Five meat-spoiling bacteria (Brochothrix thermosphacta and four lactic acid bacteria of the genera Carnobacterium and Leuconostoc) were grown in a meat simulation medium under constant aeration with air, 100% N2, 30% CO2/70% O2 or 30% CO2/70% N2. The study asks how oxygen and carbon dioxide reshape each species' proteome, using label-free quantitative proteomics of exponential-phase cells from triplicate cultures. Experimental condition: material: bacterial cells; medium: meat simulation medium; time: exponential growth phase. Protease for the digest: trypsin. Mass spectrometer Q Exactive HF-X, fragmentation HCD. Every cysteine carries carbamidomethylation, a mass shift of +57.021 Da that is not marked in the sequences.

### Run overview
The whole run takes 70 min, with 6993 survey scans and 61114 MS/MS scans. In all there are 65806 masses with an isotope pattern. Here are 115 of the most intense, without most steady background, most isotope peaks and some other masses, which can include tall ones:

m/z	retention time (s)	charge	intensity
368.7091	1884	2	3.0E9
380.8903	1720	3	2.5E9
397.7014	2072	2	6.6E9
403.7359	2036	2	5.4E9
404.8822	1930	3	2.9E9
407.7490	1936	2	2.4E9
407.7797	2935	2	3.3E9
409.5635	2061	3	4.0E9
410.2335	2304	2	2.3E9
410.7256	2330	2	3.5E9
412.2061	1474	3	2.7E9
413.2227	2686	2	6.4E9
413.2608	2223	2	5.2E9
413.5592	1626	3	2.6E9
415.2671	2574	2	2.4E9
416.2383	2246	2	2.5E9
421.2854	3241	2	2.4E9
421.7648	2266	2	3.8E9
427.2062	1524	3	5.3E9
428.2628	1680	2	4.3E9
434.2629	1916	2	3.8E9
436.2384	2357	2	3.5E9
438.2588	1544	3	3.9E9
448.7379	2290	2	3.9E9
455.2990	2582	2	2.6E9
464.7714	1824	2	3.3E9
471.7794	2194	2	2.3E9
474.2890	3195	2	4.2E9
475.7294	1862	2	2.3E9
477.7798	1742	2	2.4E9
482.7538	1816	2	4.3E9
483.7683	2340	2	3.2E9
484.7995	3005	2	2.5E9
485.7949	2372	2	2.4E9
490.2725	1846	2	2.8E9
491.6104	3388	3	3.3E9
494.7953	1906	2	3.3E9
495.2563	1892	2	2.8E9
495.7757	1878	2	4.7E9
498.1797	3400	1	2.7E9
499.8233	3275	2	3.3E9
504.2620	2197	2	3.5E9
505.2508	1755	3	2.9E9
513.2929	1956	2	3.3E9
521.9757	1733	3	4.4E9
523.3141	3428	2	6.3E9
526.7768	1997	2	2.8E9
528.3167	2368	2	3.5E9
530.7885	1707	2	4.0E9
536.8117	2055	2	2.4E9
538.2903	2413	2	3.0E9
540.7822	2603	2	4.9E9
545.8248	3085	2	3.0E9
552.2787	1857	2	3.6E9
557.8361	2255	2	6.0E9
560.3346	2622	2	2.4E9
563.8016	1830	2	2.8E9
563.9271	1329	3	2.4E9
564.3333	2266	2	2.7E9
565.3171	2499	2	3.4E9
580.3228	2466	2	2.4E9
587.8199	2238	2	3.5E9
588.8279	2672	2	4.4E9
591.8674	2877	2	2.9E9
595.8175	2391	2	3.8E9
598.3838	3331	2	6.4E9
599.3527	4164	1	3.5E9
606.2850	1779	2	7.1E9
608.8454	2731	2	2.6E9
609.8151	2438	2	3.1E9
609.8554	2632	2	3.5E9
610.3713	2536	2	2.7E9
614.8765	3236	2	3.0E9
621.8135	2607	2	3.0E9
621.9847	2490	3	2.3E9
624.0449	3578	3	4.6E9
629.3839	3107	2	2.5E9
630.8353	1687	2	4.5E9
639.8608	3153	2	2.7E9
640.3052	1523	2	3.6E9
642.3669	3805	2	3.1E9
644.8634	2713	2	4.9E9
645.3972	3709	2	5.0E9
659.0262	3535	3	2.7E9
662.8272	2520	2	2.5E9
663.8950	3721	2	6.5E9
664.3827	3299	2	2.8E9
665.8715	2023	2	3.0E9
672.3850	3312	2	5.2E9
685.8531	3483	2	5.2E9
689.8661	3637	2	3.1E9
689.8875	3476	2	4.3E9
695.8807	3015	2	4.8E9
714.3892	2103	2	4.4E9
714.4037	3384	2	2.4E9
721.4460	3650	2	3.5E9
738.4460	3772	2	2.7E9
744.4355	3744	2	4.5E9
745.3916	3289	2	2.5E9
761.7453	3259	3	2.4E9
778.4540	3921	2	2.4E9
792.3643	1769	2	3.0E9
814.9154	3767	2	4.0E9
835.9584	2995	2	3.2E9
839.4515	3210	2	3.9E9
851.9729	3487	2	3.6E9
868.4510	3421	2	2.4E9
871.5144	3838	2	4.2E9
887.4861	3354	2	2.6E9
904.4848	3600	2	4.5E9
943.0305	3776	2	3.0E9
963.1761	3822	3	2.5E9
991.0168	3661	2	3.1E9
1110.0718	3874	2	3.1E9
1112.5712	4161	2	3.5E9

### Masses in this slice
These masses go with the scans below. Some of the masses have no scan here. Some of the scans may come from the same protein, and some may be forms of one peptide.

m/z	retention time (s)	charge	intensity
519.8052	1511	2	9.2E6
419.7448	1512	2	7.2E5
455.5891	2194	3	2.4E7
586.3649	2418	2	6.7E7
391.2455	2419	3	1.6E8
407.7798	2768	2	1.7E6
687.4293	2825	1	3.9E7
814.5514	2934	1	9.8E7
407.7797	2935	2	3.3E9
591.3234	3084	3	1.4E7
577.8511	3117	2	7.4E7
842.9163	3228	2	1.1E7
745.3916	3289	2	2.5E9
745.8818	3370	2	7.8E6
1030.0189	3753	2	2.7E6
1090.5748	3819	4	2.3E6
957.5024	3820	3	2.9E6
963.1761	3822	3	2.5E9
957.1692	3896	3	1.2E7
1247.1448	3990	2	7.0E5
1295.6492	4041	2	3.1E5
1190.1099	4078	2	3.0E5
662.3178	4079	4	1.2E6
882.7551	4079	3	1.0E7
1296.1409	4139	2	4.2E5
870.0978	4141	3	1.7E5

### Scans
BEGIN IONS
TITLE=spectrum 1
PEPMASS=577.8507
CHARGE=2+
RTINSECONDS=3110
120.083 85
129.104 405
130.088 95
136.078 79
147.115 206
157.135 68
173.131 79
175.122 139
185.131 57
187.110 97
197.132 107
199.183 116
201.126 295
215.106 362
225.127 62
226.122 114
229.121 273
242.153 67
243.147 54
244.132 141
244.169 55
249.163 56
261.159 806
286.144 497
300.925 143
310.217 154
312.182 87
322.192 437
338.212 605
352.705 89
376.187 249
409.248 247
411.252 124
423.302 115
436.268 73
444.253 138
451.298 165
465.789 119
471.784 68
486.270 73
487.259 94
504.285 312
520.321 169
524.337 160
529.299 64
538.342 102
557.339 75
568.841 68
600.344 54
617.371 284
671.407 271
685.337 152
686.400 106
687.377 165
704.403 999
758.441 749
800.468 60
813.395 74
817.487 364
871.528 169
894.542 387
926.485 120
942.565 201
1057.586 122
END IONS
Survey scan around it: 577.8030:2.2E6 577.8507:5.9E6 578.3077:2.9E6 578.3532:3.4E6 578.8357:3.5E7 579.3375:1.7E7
Fragment annotation: 147.12 = y1+, 261.16 = y2+, 376.19 = y3+, 504.29 = y4+, 617.37 = y5+, 704.40 = y6+, 352.71 = y6++, 817.49 = y7+, 409.25 = y7++, 465.79 = y8++, 225.13 = b2+, 338.21 = b3+, 451.30 = b4+, 894.54 = b8+, 129.10 = y1-H2O+, 130.09 = y1-NH3+, 243.15 = y2-H2O+, 244.13 = y2-NH3+, 486.27 = y4-H2O+, 487.26 = y4-NH3+, 600.34 = y5-NH3+, 687.38 = y6-NH3+, 800.47 = y7-NH3+, 520.32 = b5-H2O+, 197.13 = a2+, 310.22 = a3+, 423.30 = a4+, 568.84 = parent-H2O++, 173.13 = internal LS-CO, 201.13 = internal LS, 444.25 = internal SIKD
Peptide matches:
- [Gln->pyro-Glu]-QLLLSIKDNK, probability 0.99
Probable co-eluting peptide: VDALSFIVHR, charge 2, m/z 578.84; its peaks: 175.12 = y1+, 215.11 = b2+, 286.14 = b3+, 312.18 = y2+, 411.25 = y3+, 524.34 = y4+, 671.41 = y5+, 758.44 = y6+, 871.53 = y7+, 942.57 = y8+

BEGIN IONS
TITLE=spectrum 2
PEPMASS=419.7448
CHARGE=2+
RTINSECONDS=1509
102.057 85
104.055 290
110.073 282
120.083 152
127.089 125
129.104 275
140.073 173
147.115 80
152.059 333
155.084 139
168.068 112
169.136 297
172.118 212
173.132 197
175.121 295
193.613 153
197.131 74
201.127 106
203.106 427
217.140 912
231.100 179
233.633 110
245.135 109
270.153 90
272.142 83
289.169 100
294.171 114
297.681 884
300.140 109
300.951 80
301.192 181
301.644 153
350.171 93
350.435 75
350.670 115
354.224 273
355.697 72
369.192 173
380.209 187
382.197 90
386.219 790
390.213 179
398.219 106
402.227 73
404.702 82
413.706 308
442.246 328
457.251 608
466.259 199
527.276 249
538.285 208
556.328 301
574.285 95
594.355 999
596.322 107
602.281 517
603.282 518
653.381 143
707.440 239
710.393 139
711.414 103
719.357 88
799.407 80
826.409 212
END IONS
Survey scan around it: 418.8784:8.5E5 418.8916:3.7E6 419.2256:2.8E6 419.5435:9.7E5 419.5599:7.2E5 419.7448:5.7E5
Fragment annotation: 147.12 = y1+, 301.19 = y3+, 594.36 = y5+, 297.68 = y5++, 707.44 = y6+, 354.22 = y6++, 245.14 = b2+, 382.20 = b3+, 129.10 = y1-H2O+, 289.17 = y5-NH3++, 217.14 = a2+, 104.06 = imm M, 110.07 = imm H
Peptide matches:
- MLHRPGK, probability 0.90

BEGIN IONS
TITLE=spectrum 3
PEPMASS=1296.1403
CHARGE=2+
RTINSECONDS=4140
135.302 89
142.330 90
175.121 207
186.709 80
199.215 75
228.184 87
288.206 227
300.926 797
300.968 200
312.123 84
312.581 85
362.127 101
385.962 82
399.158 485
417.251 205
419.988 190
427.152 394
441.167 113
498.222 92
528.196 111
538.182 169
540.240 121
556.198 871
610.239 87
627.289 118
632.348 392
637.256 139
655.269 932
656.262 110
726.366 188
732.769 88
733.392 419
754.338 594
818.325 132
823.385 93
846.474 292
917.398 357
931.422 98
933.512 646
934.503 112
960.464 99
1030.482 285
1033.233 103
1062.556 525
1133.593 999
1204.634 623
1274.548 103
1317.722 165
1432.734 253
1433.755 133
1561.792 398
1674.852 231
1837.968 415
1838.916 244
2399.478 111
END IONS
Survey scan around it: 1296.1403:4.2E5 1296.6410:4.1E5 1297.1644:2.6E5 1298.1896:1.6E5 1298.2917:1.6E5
Fragment annotation: 175.12 = y1+, 288.21 = y2+, 417.25 = y3+, 632.35 = y5+, 733.39 = y6+, 846.47 = y7+, 933.51 = y8+, 1062.56 = y9+, 1133.59 = y10+, 1204.63 = y11+, 1317.72 = y12+, 1432.73 = y13+, 1561.79 = y14+, 1674.85 = y15+, 1837.97 = y16+, 427.15 = b4+, 556.20 = b5+, 655.27 = b6+, 754.34 = b7+, 917.40 = b8+, 1030.48 = b9+, 1274.55 = b11+, 538.18 = b5-H2O+, 637.26 = b6-H2O+, 399.16 = a4+, 312.12 = internal N[Ammonia-loss]DV, 441.17 = internal N[Ammonia-loss]DVE
Peptide matches:
- DN[Ammonia-loss]DVEVVYLEDLAAESLTSQELR, probability 0.70

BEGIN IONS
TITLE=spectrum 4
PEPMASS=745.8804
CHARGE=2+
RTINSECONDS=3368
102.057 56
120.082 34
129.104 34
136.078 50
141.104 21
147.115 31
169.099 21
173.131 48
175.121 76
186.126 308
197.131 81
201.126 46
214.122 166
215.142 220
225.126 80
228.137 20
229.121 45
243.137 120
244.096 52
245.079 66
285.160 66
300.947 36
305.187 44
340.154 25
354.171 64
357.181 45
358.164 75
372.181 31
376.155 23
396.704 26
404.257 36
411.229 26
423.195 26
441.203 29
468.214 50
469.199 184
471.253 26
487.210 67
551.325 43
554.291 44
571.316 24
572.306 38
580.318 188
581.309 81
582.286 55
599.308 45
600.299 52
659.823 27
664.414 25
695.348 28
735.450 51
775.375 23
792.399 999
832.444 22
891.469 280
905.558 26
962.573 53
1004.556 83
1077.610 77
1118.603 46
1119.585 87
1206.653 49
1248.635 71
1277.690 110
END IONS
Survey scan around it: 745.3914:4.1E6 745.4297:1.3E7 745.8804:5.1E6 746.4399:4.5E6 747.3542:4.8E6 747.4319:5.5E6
Fragment annotation: 175.12 = y1+, 580.32 = y4+, 695.35 = y5+, 792.40 = y6+, 396.70 = y6++, 891.47 = y7+, 1004.56 = y8+, 1119.59 = y9+, 1248.64 = y10+, 243.14 = b2+, 372.18 = b3+, 487.21 = b4+, 600.30 = b5+, 775.38 = y6-NH3+, 225.13 = b2-H2O+, 354.17 = b3-H2O+, 469.20 = b4-H2O+, 582.29 = b5-H2O+, 102.06 = a1+, 215.14 = a2+, 197.13 = internal VP, 201.13 = internal N[Deamidated]L-CO, 229.12 = internal N[Deamidated]L, 245.08 = internal EN[Deamidated], 340.15 = internal LEN[Deamidated]-H2O, 358.16 = internal LEN[Deamidated], 376.16 = internal PDY, 471.25 = internal LEN[Deamidated]L, 136.08 = imm Y
Peptide matches:
- ELEN[Deamidated]LVPDYLER, probability 0.99

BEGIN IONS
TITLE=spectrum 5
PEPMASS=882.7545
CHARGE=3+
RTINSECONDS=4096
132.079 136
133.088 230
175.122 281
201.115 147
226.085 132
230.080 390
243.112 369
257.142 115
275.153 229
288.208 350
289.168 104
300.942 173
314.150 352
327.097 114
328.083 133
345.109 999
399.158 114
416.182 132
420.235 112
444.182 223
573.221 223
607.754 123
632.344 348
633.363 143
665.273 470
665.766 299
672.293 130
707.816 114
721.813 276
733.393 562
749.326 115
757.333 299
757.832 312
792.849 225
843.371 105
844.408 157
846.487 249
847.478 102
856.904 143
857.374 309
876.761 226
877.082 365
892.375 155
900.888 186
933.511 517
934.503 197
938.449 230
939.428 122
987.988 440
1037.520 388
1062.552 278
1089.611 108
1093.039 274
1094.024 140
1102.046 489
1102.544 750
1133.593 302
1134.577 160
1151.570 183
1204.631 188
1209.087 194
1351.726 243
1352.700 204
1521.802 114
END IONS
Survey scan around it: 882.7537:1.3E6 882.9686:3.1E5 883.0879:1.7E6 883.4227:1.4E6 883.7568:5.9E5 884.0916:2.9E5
Fragment annotation: 175.12 = y1+, 288.21 = y2+, 632.34 = y5+, 733.39 = y6+, 846.49 = y7+, 933.51 = y8+, 1062.55 = y9+, 1133.59 = y10+, 1204.63 = y11+, 856.90 = y15++, 938.45 = y16++, 987.99 = y17++, 1037.52 = y18++, 1102.05 = y19++, 1151.57 = y20++, 1209.09 = y21++, 844.41 = y22+++, 230.08 = b2+, 345.11 = b3+, 444.18 = b4+, 573.22 = b5+, 672.29 = b6+, 1093.04 = y19-H2O++, 327.10 = b3-H2O+, 328.08 = b3-NH3+, 416.18 = a4+, 876.76 = parent-H2O+++, 877.08 = parent-NH3+++, 1102.54 = y19++ isotope
Peptide matches:
- DNDVEVVYLEDLAAESLTSQELR and a calcium ion in place of two protons (+37.947 Da), position not fixed by the fragments, probability 0.90

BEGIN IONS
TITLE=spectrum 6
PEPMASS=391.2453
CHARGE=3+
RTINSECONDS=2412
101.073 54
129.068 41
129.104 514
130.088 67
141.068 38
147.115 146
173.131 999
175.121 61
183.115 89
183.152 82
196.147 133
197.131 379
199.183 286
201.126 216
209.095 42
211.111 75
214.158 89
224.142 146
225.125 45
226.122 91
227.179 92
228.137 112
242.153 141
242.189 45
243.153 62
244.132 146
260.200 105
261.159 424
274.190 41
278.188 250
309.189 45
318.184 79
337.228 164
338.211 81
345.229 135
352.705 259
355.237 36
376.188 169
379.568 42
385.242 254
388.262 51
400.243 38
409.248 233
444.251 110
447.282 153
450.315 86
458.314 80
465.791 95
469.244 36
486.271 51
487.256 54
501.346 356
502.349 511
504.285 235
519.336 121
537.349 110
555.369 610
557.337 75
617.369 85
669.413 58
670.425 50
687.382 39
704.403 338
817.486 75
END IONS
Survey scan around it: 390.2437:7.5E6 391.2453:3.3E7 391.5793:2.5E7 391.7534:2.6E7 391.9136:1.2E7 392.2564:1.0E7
Relative to scan 1, this peptide measures about 17.03 Da heavier. The peaks in common include scan 1's y3+, y4+, y5+, y6+, y6++, y7+, y7++ and y8++. Shifted by that mass: scan 1's b2+ to 242.15, b3+ to 355.24.
Fragment annotation: 147.12 = y1+, 261.16 = y2+, 376.19 = y3+, 504.29 = y4+, 617.37 = y5+, 309.19 = y5++, 704.40 = y6+, 352.71 = y6++, 817.49 = y7+, 409.25 = y7++, 465.79 = y8++, 242.15 = b2+, 355.24 = b3+, 129.10 = y1-H2O+, 130.09 = y1-NH3+, 244.13 = y2-NH3+, 486.27 = y4-H2O+, 487.26 = y4-NH3+, 687.38 = y6-NH3+, 400.24 = y7-H2O++, 224.14 = b2-H2O+, 225.13 = b2-NH3+, 337.23 = b3-H2O+, 338.21 = b3-NH3+, 450.32 = b4-H2O+, 537.35 = b5-H2O+, 447.28 = b8-H2O++, 101.07 = a1+, 214.16 = a2+, 385.24 = parent-H2O+++, 444.25 = internal SIKD
Peptide matches:
- QLLLSIKDNK, probability 0.99
Probable co-eluting peptide: INPIGLR, charge 2, m/z 391.75; its peaks: 175.12 = y1+, 228.14 = b2+, 345.23 = y3+, 458.31 = y4+, 555.37 = y5+, 669.41 = y6+

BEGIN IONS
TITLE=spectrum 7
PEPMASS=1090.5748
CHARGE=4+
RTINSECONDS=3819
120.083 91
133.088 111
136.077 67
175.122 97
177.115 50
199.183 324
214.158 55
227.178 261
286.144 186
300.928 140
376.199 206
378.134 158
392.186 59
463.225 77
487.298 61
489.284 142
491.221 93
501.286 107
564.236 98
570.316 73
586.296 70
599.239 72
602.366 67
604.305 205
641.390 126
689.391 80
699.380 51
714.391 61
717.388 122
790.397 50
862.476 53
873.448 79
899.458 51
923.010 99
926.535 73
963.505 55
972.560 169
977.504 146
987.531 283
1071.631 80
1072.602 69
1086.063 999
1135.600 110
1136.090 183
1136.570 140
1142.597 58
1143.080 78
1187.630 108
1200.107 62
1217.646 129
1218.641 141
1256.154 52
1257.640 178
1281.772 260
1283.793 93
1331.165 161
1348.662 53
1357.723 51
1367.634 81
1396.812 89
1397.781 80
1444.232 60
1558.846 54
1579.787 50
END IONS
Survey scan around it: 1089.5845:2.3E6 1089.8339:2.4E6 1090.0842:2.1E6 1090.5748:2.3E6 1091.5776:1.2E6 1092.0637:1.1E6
Fragment annotation: 175.12 = y1+, 899.46 = y15++, 1086.06 = y18++, 1142.60 = y19++, 1200.11 = y20++, 1257.64 = y21++, 1331.17 = y22++, 1444.23 = y24++, 923.01 = b15++, 1143.08 = b19++, 378.13 = internal FDD, 392.19 = internal DYL, 487.30 = internal IPYL, 491.22 = internal LFDD, 120.08 = imm F, 136.08 = imm Y
Peptide matches:
- ELENLVPDYLERLLFDDIPYLEQAQIEHDNFAQVLR picked at isotope +1, probability 0.85

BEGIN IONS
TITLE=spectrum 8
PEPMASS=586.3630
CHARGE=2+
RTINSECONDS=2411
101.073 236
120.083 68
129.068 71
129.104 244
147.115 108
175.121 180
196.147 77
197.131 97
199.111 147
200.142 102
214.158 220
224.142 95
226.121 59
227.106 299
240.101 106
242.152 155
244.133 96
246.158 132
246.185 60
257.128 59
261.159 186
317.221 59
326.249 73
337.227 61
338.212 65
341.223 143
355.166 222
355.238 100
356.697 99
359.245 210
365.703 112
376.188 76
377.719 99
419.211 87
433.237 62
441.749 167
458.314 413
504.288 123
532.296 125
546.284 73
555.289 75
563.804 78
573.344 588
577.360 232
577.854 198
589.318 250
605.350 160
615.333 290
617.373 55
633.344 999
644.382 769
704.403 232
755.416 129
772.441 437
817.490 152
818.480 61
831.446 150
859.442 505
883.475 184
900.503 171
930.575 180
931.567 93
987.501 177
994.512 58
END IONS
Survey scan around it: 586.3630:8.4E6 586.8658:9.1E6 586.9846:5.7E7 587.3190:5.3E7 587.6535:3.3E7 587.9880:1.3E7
The same neutral mass as scan 6, in a different charge state and at about the same time. Recurring here: that scan's b3+, y1+, y2+, y3+, y4+, y5+, y6+ and y7+.
Fragment annotation: 147.12 = y1+, 261.16 = y2+, 376.19 = y3+, 504.29 = y4+, 617.37 = y5+, 704.40 = y6+, 817.49 = y7+, 930.58 = y8+, 242.15 = b2+, 355.24 = b3+, 129.10 = y1-H2O+, 244.13 = y2-NH3+, 224.14 = b2-H2O+, 337.23 = b3-H2O+, 338.21 = b3-NH3+, 101.07 = a1+, 214.16 = a2+, 577.36 = parent-H2O++, 577.85 = parent-NH3++
Peptide matches:
- QLLLSIKDNK, probability 0.99
Probable co-eluting peptide: FRDLTPEQQADVIAR, charge 3, m/z 586.98; its peaks: 175.12 = y1+, 246.16 = y2+, 359.25 = y3+, 419.21 = b3+, 458.31 = y4+, 532.30 = b4+, 573.34 = y5+, 633.34 = b5+, 644.38 = y6+, 772.44 = y7+, 859.44 = b7+, 900.50 = y8+, 987.50 = b8+

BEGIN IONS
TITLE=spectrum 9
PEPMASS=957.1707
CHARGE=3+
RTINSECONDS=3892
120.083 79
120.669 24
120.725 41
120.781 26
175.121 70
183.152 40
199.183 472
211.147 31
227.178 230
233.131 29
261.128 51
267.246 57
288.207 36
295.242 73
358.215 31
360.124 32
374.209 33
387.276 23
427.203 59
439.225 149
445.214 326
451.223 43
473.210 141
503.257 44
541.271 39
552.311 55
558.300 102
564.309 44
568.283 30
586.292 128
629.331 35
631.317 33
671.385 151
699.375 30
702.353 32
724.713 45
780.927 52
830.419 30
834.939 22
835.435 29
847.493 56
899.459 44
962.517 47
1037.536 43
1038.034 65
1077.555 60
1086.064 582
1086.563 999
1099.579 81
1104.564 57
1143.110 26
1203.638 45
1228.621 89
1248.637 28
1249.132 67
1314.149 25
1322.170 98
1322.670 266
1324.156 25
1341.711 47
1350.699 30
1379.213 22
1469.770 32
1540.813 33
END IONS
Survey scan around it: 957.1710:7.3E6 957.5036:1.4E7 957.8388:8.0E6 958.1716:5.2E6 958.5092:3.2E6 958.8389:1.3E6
Fragment annotation: 175.12 = y1+, 288.21 = y2+, 387.28 = y3+, 847.49 = y7+, 962.52 = y8+, 1099.58 = y9+, 1228.62 = y10+, 1341.71 = y11+, 1469.77 = y12+, 1540.81 = y13+, 834.94 = y14++, 899.46 = y15++, 1037.54 = y17++, 1086.06 = y18++, 1248.64 = y21++, 1322.17 = y22++, 227.18 = b2+, 586.29 = b5+, 699.38 = b6+, 1077.56 = y18-NH3++, 568.28 = b5-H2O+, 199.18 = a2+, 558.30 = a5+, 671.39 = a6+, 183.15 = internal IP-CO, 211.15 = internal IP, 233.13 = internal PY-CO, 261.13 = internal PY, 360.12 = internal FD[Dehydrated]D, 473.21 = internal LFD[Dehydrated]D, 503.26 = internal PYLE, 631.32 = internal PYLEQ, 702.35 = internal PYLEQA, 120.08 = imm F, 835.44 = y14++ isotope, 1038.03 = y17++ isotope, 1086.56 = y18++ isotope, 1249.13 = y21++ isotope, 1322.67 = y22++ isotope
Peptide matches:
- LLFD[Dehydrated]DIPYLEQAQIEHDNFAQVLR, probability 0.45
- LLFDD[Dehydrated]IPYLEQAQIEHDNFAQVLR, probability 0.45

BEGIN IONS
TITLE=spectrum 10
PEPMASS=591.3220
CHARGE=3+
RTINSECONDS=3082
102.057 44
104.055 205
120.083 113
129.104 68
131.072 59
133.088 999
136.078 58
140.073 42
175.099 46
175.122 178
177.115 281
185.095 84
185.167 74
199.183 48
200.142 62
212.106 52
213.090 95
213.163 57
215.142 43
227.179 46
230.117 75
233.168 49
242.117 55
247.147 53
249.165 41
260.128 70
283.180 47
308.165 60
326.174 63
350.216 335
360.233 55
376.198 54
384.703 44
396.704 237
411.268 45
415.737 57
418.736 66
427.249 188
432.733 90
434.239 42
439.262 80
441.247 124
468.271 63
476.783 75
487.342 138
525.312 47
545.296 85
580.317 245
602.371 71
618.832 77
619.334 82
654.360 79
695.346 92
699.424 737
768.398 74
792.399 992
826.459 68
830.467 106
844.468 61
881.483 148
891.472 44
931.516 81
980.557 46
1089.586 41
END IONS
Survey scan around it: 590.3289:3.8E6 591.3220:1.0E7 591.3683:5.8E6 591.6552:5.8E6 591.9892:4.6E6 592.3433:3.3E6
Against scan 4, the neutral mass is about 281.20 Da heavier. Recurring here: scan 4's y1+, y4+, y5+, y6+, y6++ and y7+. Moved by the same mass: scan 4's b4+ to 768.40 (b7+ here), b5+ to 881.48 (b8+ here).
Fragment annotation: 175.12 = y1+, 580.32 = y4+, 695.35 = y5+, 792.40 = y6+, 396.70 = y6++, 891.47 = y7+, 283.18 = b3+, 525.31 = b5+, 654.36 = b6+, 768.40 = b7+, 384.70 = b7++, 881.48 = b8+, 441.25 = b8++, 980.56 = b9+, 133.09 = b3-H2O++, 432.73 = b8-NH3++, 185.10 = internal PD-CO, 185.17 = internal LV-CO, 213.09 = internal PD, 213.16 = internal LV, 102.06 = imm E, 136.08 = imm Y
Peptide matches:
- PGKELENLVPDYLER, probability 0.99

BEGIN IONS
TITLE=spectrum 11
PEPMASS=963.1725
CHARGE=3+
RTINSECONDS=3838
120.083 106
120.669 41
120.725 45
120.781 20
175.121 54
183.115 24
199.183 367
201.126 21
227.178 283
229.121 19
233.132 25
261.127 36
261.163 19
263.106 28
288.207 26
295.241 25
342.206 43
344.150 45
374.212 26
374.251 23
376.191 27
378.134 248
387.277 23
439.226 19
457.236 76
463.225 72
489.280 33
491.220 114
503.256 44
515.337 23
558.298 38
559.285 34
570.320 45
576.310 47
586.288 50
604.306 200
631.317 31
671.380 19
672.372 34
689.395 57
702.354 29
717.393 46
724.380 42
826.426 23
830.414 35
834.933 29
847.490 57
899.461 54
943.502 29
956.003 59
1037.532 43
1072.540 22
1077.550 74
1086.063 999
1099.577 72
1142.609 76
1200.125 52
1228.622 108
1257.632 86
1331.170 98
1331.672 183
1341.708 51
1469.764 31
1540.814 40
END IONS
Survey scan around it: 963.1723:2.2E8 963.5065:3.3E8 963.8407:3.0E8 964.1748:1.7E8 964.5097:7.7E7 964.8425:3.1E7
Fragment annotation: 175.12 = y1+, 288.21 = y2+, 387.28 = y3+, 515.34 = y4+, 847.49 = y7+, 1099.58 = y9+, 1228.62 = y10+, 1341.71 = y11+, 1469.76 = y12+, 1540.81 = y13+, 834.93 = y14++, 899.46 = y15++, 956.00 = y16++, 1037.53 = y17++, 1086.06 = y18++, 1142.61 = y19++, 1200.13 = y20++, 1257.63 = y21++, 1331.17 = y22++, 227.18 = b2+, 374.25 = b3+, 489.28 = b4+, 604.31 = b5+, 717.39 = b6+, 826.43 = y14-NH3++, 1077.55 = y18-NH3++, 199.18 = a2+, 576.31 = a5+, 689.40 = a6+, 201.13 = internal DI-CO, 229.12 = internal DI, 233.13 = internal PY-CO, 261.13 = internal PY, 261.16 = internal LF, 263.11 = internal FD, 344.15 = internal DDI, 374.21 = internal IPY, 376.19 = internal LFD, 378.13 = internal FDD, 491.22 = internal LFDD, 503.26 = internal PYLE, 631.32 = internal PYLEQ, 702.35 = internal PYLEQA, 120.08 = imm F, 1331.67 = y22++ isotope
Peptide matches:
- LLFDDIPYLEQAQIEHDNFAQVLR, probability 0.99

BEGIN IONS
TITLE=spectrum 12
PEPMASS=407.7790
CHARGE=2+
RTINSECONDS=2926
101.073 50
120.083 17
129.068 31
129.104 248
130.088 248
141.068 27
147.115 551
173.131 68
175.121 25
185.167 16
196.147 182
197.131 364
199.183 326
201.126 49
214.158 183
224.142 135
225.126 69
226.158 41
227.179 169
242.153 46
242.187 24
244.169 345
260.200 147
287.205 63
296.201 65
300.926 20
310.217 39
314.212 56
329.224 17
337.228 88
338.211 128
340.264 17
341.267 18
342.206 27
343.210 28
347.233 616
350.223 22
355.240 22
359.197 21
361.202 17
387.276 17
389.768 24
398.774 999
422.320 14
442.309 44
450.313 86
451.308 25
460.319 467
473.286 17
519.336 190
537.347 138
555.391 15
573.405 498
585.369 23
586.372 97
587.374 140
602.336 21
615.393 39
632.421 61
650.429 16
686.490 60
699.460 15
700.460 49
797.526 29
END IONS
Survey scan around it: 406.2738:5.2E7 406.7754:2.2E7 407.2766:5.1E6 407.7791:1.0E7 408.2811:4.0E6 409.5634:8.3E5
Against scan 8, this peptide measures about 357.17 Da lighter. Shared peaks include that scan's b2+, b3+ and y1+. Shifted by that mass: scan 8's y5+ to 260.20 (y2+ here), y6+ to 347.23 (y3+ here), y7+ to 460.32 (y4+ here), y8+ to 573.41 (y5+ here).
Fragment annotation: 147.12 = y1+, 260.20 = y2+, 347.23 = y3+, 460.32 = y4+, 573.41 = y5+, 287.21 = y5++, 686.49 = y6+, 242.15 = b2+, 355.24 = b3+, 129.10 = y1-H2O+, 130.09 = y1-NH3+, 242.19 = y2-H2O+, 329.22 = y3-H2O+, 442.31 = y4-H2O+, 555.39 = y5-H2O+, 224.14 = b2-H2O+, 225.13 = b2-NH3+, 337.23 = b3-H2O+, 338.21 = b3-NH3+, 450.31 = b4-H2O+, 537.35 = b5-H2O+, 650.43 = b6-H2O+, 101.07 = a1+, 214.16 = a2+, 398.77 = parent-H2O++, 173.13 = internal LS-CO, 199.18 = internal LL-CO, 201.13 = internal LS, 227.18 = internal LL, 296.20 = internal LLS-H2O, 314.21 = internal LLS, 340.26 = internal LLL
Peptide matches:
- QLLLSIK, probability 0.99

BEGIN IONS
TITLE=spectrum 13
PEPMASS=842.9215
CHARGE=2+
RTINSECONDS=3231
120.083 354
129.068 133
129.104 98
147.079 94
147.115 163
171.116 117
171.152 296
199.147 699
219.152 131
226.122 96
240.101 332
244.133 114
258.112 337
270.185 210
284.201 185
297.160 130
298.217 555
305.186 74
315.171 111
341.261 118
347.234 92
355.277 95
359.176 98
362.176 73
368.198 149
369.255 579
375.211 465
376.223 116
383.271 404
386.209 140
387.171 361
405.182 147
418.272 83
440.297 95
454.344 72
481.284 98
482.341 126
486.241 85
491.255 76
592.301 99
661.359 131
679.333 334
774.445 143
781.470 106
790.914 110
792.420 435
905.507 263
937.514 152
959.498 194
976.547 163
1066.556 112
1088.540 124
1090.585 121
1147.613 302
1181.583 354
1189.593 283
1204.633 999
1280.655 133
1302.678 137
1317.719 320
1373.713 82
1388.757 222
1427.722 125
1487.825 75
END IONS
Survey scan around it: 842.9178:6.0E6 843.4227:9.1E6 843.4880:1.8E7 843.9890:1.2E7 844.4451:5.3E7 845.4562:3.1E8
Fragment annotation: 147.12 = y1+, 347.23 = y3+, 418.27 = y4+, 661.36 = y6+, 774.45 = y7+, 937.51 = y8+, 1066.56 = y9+, 1181.58 = y10+, 1280.66 = y11+, 1427.72 = y12+, 258.11 = b2+, 405.18 = b3+, 129.10 = y1-H2O+, 240.10 = b2-H2O+, 387.17 = b3-H2O+, 486.24 = b4-H2O+, 362.18 = internal FVD, 375.21 = internal QFV, 120.08 = imm F
Peptide matches:
- EQFVDEYLNEASIK, probability 0.99
Probable co-eluting peptide: VVVALGGNAILSTDASAK, charge 2, m/z 843.49; its peaks: 199.15 = b2+, 298.22 = b3+, 305.19 = y3+, 369.26 = b4+, 376.22 = y4+, 482.34 = b5+, 491.26 = y5+, 592.30 = y6+, 679.33 = y7+, 781.47 = b9+, 792.42 = y8+, 905.51 = y9+, 976.55 = y10+, 1090.59 = y11+, 1147.61 = y12+, 1204.63 = y13+, 1317.72 = y14+, 1388.76 = y15+, 1487.83 = y16+

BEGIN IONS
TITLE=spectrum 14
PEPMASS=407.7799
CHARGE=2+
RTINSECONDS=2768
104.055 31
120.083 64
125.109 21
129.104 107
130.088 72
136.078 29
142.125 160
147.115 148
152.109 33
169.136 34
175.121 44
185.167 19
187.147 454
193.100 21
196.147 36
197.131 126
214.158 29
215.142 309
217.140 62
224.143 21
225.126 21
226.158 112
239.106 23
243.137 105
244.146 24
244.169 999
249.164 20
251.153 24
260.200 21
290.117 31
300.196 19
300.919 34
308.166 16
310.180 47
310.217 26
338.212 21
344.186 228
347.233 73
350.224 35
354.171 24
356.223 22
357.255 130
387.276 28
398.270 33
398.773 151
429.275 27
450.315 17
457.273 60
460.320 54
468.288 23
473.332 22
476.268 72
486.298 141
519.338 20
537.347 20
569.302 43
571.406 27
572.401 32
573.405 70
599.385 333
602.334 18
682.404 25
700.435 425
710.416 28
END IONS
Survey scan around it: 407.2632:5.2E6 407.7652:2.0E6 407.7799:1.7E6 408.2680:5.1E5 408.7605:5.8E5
Same precursor as scan 12, but 3 min earlier. The peaks in common include that scan's y1+, y2+, y3+, y4+ and y5+.
Fragment annotation: 147.12 = y1+, 260.20 = y2+, 347.23 = y3+, 460.32 = y4+, 573.41 = y5+, 129.10 = y1-H2O+, 130.09 = y1-NH3+, 224.14 = b2-H2O+, 225.13 = b2-NH3+, 338.21 = b3-NH3+, 450.32 = b4-H2O+, 537.35 = b5-H2O+, 214.16 = a2+, 398.77 = parent-H2O++
Peptide matches:
- QLLLSIK, probability 0.90

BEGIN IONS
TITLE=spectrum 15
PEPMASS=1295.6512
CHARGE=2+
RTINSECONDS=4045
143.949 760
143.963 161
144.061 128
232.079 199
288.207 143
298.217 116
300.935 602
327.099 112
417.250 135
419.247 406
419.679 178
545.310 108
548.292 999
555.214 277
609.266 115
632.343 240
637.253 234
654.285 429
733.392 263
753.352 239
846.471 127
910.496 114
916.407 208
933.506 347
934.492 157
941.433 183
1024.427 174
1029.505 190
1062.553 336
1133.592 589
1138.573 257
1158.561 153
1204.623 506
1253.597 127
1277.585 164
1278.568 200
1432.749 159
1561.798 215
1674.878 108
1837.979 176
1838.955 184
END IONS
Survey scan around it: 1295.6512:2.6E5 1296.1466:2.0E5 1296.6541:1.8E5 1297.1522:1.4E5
Fragment annotation: 288.21 = y2+, 417.25 = y3+, 545.31 = y4+, 632.34 = y5+, 733.39 = y6+, 846.47 = y7+, 933.51 = y8+, 1062.55 = y9+, 1133.59 = y10+, 1204.62 = y11+, 1432.75 = y13+, 1561.80 = y14+, 1674.88 = y15+, 327.10 = b3+, 555.21 = b5+, 654.29 = b6+, 753.35 = b7+, 916.41 = b8+, 1029.51 = b9+, 1158.56 = b10+, 637.25 = b6-NH3+
Peptide matches:
- D[Dehydrated]NDVEVVYLEDLAAESLTSQELR, probability 0.40
- DND[Dehydrated]VEVVYLEDLAAESLTSQELR, probability 0.40

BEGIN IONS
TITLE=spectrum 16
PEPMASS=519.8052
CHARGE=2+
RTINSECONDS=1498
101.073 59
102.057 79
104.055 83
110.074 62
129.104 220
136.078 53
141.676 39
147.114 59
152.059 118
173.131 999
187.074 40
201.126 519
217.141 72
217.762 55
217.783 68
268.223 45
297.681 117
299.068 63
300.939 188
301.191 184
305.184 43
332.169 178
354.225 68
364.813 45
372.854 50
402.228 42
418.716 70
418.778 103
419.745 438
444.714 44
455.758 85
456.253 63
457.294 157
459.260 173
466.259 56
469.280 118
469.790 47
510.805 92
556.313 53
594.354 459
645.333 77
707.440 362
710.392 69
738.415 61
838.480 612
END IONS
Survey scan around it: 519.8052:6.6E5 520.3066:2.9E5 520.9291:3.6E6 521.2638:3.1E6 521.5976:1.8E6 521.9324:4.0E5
Against scan 2, this peptide measures about 200.12 Da heavier. The two peak together, so the shorter may have broken off the longer in the ion source. The peaks in common include scan 2's y1+, y3+, y5+, y5++, y6+ and y6++.
Fragment annotation: 147.11 = y1+, 301.19 = y3+, 457.29 = y4+, 594.35 = y5+, 297.68 = y5++, 707.44 = y6+, 354.23 = y6++, 838.48 = y7+, 419.75 = y7++, 469.28 = y8++, 201.13 = b2+, 332.17 = b3+, 738.42 = b6+, 129.10 = y1-H2O+, 173.13 = a2+, 510.81 = parent-H2O++, 104.06 = imm M, 110.07 = imm H
Peptide matches:
- TVMLHRPGK, probability 0.99

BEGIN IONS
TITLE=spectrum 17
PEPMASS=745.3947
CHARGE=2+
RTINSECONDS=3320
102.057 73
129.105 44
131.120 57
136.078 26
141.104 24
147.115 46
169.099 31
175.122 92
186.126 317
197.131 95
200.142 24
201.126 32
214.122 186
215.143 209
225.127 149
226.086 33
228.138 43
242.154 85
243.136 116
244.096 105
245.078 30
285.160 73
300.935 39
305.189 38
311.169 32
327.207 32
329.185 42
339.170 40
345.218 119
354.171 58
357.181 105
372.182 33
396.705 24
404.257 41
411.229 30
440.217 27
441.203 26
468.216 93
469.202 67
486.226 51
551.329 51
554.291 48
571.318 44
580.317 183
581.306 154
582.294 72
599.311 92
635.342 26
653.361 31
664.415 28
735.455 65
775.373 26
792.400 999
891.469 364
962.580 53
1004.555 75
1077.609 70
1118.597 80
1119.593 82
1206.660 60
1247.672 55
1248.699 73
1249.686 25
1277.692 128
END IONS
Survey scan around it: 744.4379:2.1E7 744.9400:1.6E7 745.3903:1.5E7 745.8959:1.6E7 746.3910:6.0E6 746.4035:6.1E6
Against scan 4, the neutral mass is about 0.97 Da lighter. Recurring here: scan 4's b2+, b3+, y1+, y4+, y6+, y6++, y7+ and y8+. Moved by the same mass: scan 4's b4+ to 486.23, y9+ to 1118.60.
Fragment annotation: 175.12 = y1+, 580.32 = y4+, 792.40 = y6+, 396.71 = y6++, 891.47 = y7+, 1004.56 = y8+, 1118.60 = y9+, 243.14 = b2+, 372.18 = b3+, 486.23 = b4+, 599.31 = b5+, 775.37 = y6-NH3+, 225.13 = b2-H2O+, 354.17 = b3-H2O+, 468.22 = b4-H2O+, 469.20 = b4-NH3+, 581.31 = b5-H2O+, 102.06 = a1+, 215.14 = a2+, 571.32 = a5+, 197.13 = internal VP, 200.14 = internal NL-CO, 226.09 = internal EN-H2O, 228.14 = internal NL, 244.10 = internal EN, 327.21 = internal NLV, 339.17 = internal LEN-H2O, 357.18 = internal LEN, 136.08 = imm Y, 1119.59 = y9+ isotope
Peptide matches:
- ELENLVPDYLER, probability 0.99
Probable co-eluting peptide: NVAEDGGIALFVGTK, charge 2, m/z 745.90; its peaks: 147.12 = y1+, 214.12 = b2+, 285.16 = b3+, 305.19 = y3+, 404.26 = y4+, 551.33 = y5+, 664.42 = y6+, 735.46 = y7+, 962.58 = y10+, 1077.61 = y11+, 1206.66 = y12+, 1277.69 = y13+

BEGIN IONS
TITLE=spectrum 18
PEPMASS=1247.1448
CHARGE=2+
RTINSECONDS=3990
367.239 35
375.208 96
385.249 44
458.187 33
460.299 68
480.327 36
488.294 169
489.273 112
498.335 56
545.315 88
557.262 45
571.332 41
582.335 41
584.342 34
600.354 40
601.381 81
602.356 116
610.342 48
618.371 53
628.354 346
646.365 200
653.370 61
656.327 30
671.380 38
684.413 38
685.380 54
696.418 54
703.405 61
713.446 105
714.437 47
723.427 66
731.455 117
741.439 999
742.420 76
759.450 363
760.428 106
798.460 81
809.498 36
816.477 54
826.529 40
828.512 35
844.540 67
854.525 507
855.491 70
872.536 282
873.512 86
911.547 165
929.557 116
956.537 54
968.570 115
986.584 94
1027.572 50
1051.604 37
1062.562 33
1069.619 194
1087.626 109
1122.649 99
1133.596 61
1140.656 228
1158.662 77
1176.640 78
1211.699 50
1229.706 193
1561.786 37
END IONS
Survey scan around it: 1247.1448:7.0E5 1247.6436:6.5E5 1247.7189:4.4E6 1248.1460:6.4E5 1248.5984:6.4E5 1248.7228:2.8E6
Fragment annotation: 545.32 = y4+, 1062.56 = y9+, 1133.60 = y10+, 1561.79 = y14+, 458.19 = b4+, 557.26 = b5+, 656.33 = b6+
Peptide matches:
- NDVEVVYLEDLAAESLTSQELR, probability 0.60

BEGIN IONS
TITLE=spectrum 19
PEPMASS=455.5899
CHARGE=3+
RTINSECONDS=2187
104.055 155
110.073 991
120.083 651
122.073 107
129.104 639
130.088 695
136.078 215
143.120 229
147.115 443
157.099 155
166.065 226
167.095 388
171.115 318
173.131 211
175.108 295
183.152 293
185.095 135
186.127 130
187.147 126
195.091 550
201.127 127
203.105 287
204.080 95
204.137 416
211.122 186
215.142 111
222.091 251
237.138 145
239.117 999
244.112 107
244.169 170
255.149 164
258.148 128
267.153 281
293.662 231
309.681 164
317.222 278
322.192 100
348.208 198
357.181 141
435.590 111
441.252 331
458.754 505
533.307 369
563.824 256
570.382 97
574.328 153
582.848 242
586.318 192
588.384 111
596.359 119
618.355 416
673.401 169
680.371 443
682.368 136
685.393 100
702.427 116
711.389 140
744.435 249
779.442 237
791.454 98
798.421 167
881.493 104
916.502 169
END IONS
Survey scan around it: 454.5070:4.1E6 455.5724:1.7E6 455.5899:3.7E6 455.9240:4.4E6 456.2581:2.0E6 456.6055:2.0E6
Fragment annotation: 147.12 = y1+, 204.14 = y2+, 317.22 = y3+, 267.15 = y5++, 680.37 = y6+, 779.44 = y7+, 916.50 = y8+, 458.75 = y8++, 563.82 = y10++, 239.12 = b2+, 586.32 = b5+, 293.66 = b5++, 685.39 = b6+, 129.10 = y1-H2O+, 130.09 = y1-NH3+, 186.13 = y2-H2O+, 258.15 = y5-H2O++, 211.12 = a2+, 143.12 = internal IG-CO, 171.12 = internal IG, 237.14 = internal HV, 348.21 = internal HPI, 110.07 = imm H, 120.08 = imm F
Peptide matches:
- THPIHVFSEIGK, probability 0.99

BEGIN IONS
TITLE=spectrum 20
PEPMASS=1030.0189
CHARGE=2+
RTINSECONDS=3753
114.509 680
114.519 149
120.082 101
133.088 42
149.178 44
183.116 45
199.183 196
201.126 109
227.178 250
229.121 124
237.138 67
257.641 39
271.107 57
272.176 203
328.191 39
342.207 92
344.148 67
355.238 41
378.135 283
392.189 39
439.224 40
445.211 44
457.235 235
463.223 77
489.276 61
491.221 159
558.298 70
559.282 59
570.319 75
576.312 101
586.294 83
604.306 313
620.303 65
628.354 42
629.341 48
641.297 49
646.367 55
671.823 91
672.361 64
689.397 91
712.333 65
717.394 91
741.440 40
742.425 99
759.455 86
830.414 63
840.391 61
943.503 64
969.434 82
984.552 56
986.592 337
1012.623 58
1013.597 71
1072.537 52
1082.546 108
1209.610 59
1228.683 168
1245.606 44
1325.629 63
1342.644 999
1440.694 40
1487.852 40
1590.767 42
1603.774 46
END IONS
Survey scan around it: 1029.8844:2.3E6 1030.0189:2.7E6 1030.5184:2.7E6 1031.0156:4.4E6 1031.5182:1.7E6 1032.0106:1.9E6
Against scan 11, the neutral mass is about 828.47 Da lighter. Recurring here: scan 11's b2+, b4+, b5+ and b6+. Shifted by that mass, divided by the ion's charge: scan 11's y9+ to 271.11 (y2+ here), y12+ to 641.30 (y5+ here), y13+ to 712.33 (y6+ here), y18++ to 671.82 (y11++ here).
Fragment annotation: 271.11 = y2+, 641.30 = y5+, 712.33 = y6+, 840.39 = y7+, 969.43 = y8+, 1342.64 = y11+, 671.82 = y11++, 227.18 = b2+, 489.28 = b4+, 604.31 = b5+, 717.39 = b6+, 1325.63 = y11-NH3+, 586.29 = b5-H2O+, 199.18 = a2+, 576.31 = a5+, 689.40 = a6+, 344.15 = internal DDI, 378.14 = internal FDD, 491.22 = internal LFDD, 120.08 = imm F
Peptide matches:
- LLFDDIPYLEQAQIEHD, probability 0.99

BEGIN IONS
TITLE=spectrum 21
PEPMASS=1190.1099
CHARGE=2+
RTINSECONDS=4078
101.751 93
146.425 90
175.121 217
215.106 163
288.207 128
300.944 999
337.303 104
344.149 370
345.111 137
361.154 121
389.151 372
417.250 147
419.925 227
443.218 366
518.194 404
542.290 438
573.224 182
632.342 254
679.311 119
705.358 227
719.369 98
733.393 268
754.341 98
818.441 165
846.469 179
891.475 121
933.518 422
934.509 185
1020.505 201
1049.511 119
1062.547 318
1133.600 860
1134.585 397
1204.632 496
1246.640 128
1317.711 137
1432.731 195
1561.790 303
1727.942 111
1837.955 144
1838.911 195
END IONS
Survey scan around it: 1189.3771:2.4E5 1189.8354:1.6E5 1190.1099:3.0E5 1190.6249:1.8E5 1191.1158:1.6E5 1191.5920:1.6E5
Relative to scan 5, the neutral mass is about 267.04 Da lighter. Shared peaks include that scan's y2+, y5+, y6+, y7+, y8+, y9+, y10+ and y11+.
Fragment annotation: 175.12 = y1+, 288.21 = y2+, 417.25 = y3+, 632.34 = y5+, 733.39 = y6+, 846.47 = y7+, 933.52 = y8+, 1062.55 = y9+, 1133.60 = y10+, 1204.63 = y11+, 1317.71 = y12+, 1432.73 = y13+, 1561.79 = y14+, 1837.96 = y16+, 215.11 = b2+, 344.15 = b3+, 443.22 = b4+, 542.29 = b5+, 705.36 = b6+, 818.44 = b7+, 1246.64 = b11+
Peptide matches:
- DVEVVYLEDLAAESLTSQELR, probability 0.99

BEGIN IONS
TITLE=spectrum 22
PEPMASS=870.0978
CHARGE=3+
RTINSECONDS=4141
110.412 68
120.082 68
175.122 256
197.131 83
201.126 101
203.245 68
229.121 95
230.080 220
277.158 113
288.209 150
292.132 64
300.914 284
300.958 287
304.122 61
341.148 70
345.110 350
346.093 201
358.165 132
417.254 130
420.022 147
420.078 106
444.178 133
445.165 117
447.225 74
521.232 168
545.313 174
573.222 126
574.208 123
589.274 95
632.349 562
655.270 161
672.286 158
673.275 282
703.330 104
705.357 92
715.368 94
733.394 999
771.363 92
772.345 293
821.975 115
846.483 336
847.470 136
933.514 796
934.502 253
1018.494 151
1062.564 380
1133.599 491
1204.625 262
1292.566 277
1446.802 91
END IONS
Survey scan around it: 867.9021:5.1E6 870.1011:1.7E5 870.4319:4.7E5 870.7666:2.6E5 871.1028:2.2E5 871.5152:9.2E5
Relative to scan 5, this peptide measures about 37.97 Da lighter. Recurring here: scan 5's y2+, y5+, y6+, y7+, y8+, y9+, y10+ and y11+.
Fragment annotation: 175.12 = y1+, 288.21 = y2+, 417.25 = y3+, 545.31 = y4+, 632.35 = y5+, 733.39 = y6+, 846.48 = y7+, 933.51 = y8+, 1062.56 = y9+, 1133.60 = y10+, 1204.63 = y11+, 230.08 = b2+, 345.11 = b3+, 444.18 = b4+, 573.22 = b5+, 672.29 = b6+, 771.36 = b7+, 655.27 = b6-NH3+, 201.13 = internal SL, 229.12 = internal VE, 277.16 = internal YL, 358.17 = internal LED, 521.23 = internal YLED
Peptide matches:
- DNDVEVVYLEDLAAESLTSQELR, probability 0.90

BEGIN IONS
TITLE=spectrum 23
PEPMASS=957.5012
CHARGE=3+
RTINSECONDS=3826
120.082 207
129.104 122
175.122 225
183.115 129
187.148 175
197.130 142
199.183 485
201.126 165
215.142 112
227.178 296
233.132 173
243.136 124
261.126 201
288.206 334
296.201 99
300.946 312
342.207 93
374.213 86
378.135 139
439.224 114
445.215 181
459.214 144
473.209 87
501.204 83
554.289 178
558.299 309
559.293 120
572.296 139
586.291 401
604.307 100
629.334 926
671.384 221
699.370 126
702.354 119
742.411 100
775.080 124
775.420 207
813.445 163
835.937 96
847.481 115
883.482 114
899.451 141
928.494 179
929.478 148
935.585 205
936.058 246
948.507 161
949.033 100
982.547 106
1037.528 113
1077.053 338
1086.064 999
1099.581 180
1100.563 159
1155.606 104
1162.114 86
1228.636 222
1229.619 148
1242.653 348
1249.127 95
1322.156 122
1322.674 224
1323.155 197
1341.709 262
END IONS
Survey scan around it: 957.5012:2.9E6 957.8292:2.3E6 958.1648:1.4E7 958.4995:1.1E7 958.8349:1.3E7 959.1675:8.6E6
Fragment annotation: nothing assigned
Peptide matches: no peptide assigned

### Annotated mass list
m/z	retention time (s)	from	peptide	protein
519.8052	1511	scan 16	TVMLHRPGK	arcA
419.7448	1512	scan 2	MLHRPGK	arcA
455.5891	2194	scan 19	THPIHVFSEIGK	arcA
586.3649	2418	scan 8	QLLLSIKDNK	arcA
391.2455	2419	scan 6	QLLLSIKDNK	arcA
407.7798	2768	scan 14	QLLLSIK	arcA
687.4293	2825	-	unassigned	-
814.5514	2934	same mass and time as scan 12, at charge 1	QLLLSIK	arcA
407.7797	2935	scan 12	QLLLSIK	arcA
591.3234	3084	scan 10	PGKELENLVPDYLER	arcA
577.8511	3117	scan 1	[Gln->pyro-Glu]-QLLLSIKDNK	arcA
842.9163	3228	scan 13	EQFVDEYLNEASIK	arcA
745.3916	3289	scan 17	ELENLVPDYLER	arcA
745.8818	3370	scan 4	ELEN[Deamidated]LVPDYLER	arcA
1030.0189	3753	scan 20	LLFDDIPYLEQAQIEHD	arcA
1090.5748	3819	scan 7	ELENLVPDYLERLLFDDIPYLEQAQIEHDNFAQVLR picked at isotope +1	arcA
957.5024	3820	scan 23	unassigned	-
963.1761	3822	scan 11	LLFDDIPYLEQAQIEHDNFAQVLR	arcA
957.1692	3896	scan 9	LLFD[Dehydrated]DIPYLEQAQIEHDNFAQVLR (site uncertain)	arcA
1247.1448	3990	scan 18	NDVEVVYLEDLAAESLTSQELR (uncertain)	arcA, if the peptide is right
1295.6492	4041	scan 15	D[Dehydrated]NDVEVVYLEDLAAESLTSQELR (site uncertain)	arcA
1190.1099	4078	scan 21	DVEVVYLEDLAAESLTSQELR	arcA
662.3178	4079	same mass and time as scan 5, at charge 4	DNDVEVVYLEDLAAESLTSQELR with a calcium ion in place of two protons (+37.947 Da) (unlocalised)	arcA
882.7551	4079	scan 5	DNDVEVVYLEDLAAESLTSQELR with a calcium ion in place of two protons (+37.947 Da); the site is not settled	arcA
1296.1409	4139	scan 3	DN[Ammonia-loss]DVEVVYLEDLAAESLTSQELR (uncertain)	arcA, if the peptide is right
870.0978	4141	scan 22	DNDVEVVYLEDLAAESLTSQELR	arcA

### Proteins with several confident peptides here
- Scans 1, 2, 4, 5, 6, 7, 8, 9, 10, 11, 12, 13, 14, 15, 16, 17, 19, 20, 21 and 22: 13 peptides of Arginine deiminase (arcA, A0AAW8RAT9). These scans cover residues 4-15, 18-99 and 109-118 of its 412 residues. Scans 3 and 18 may belong here too.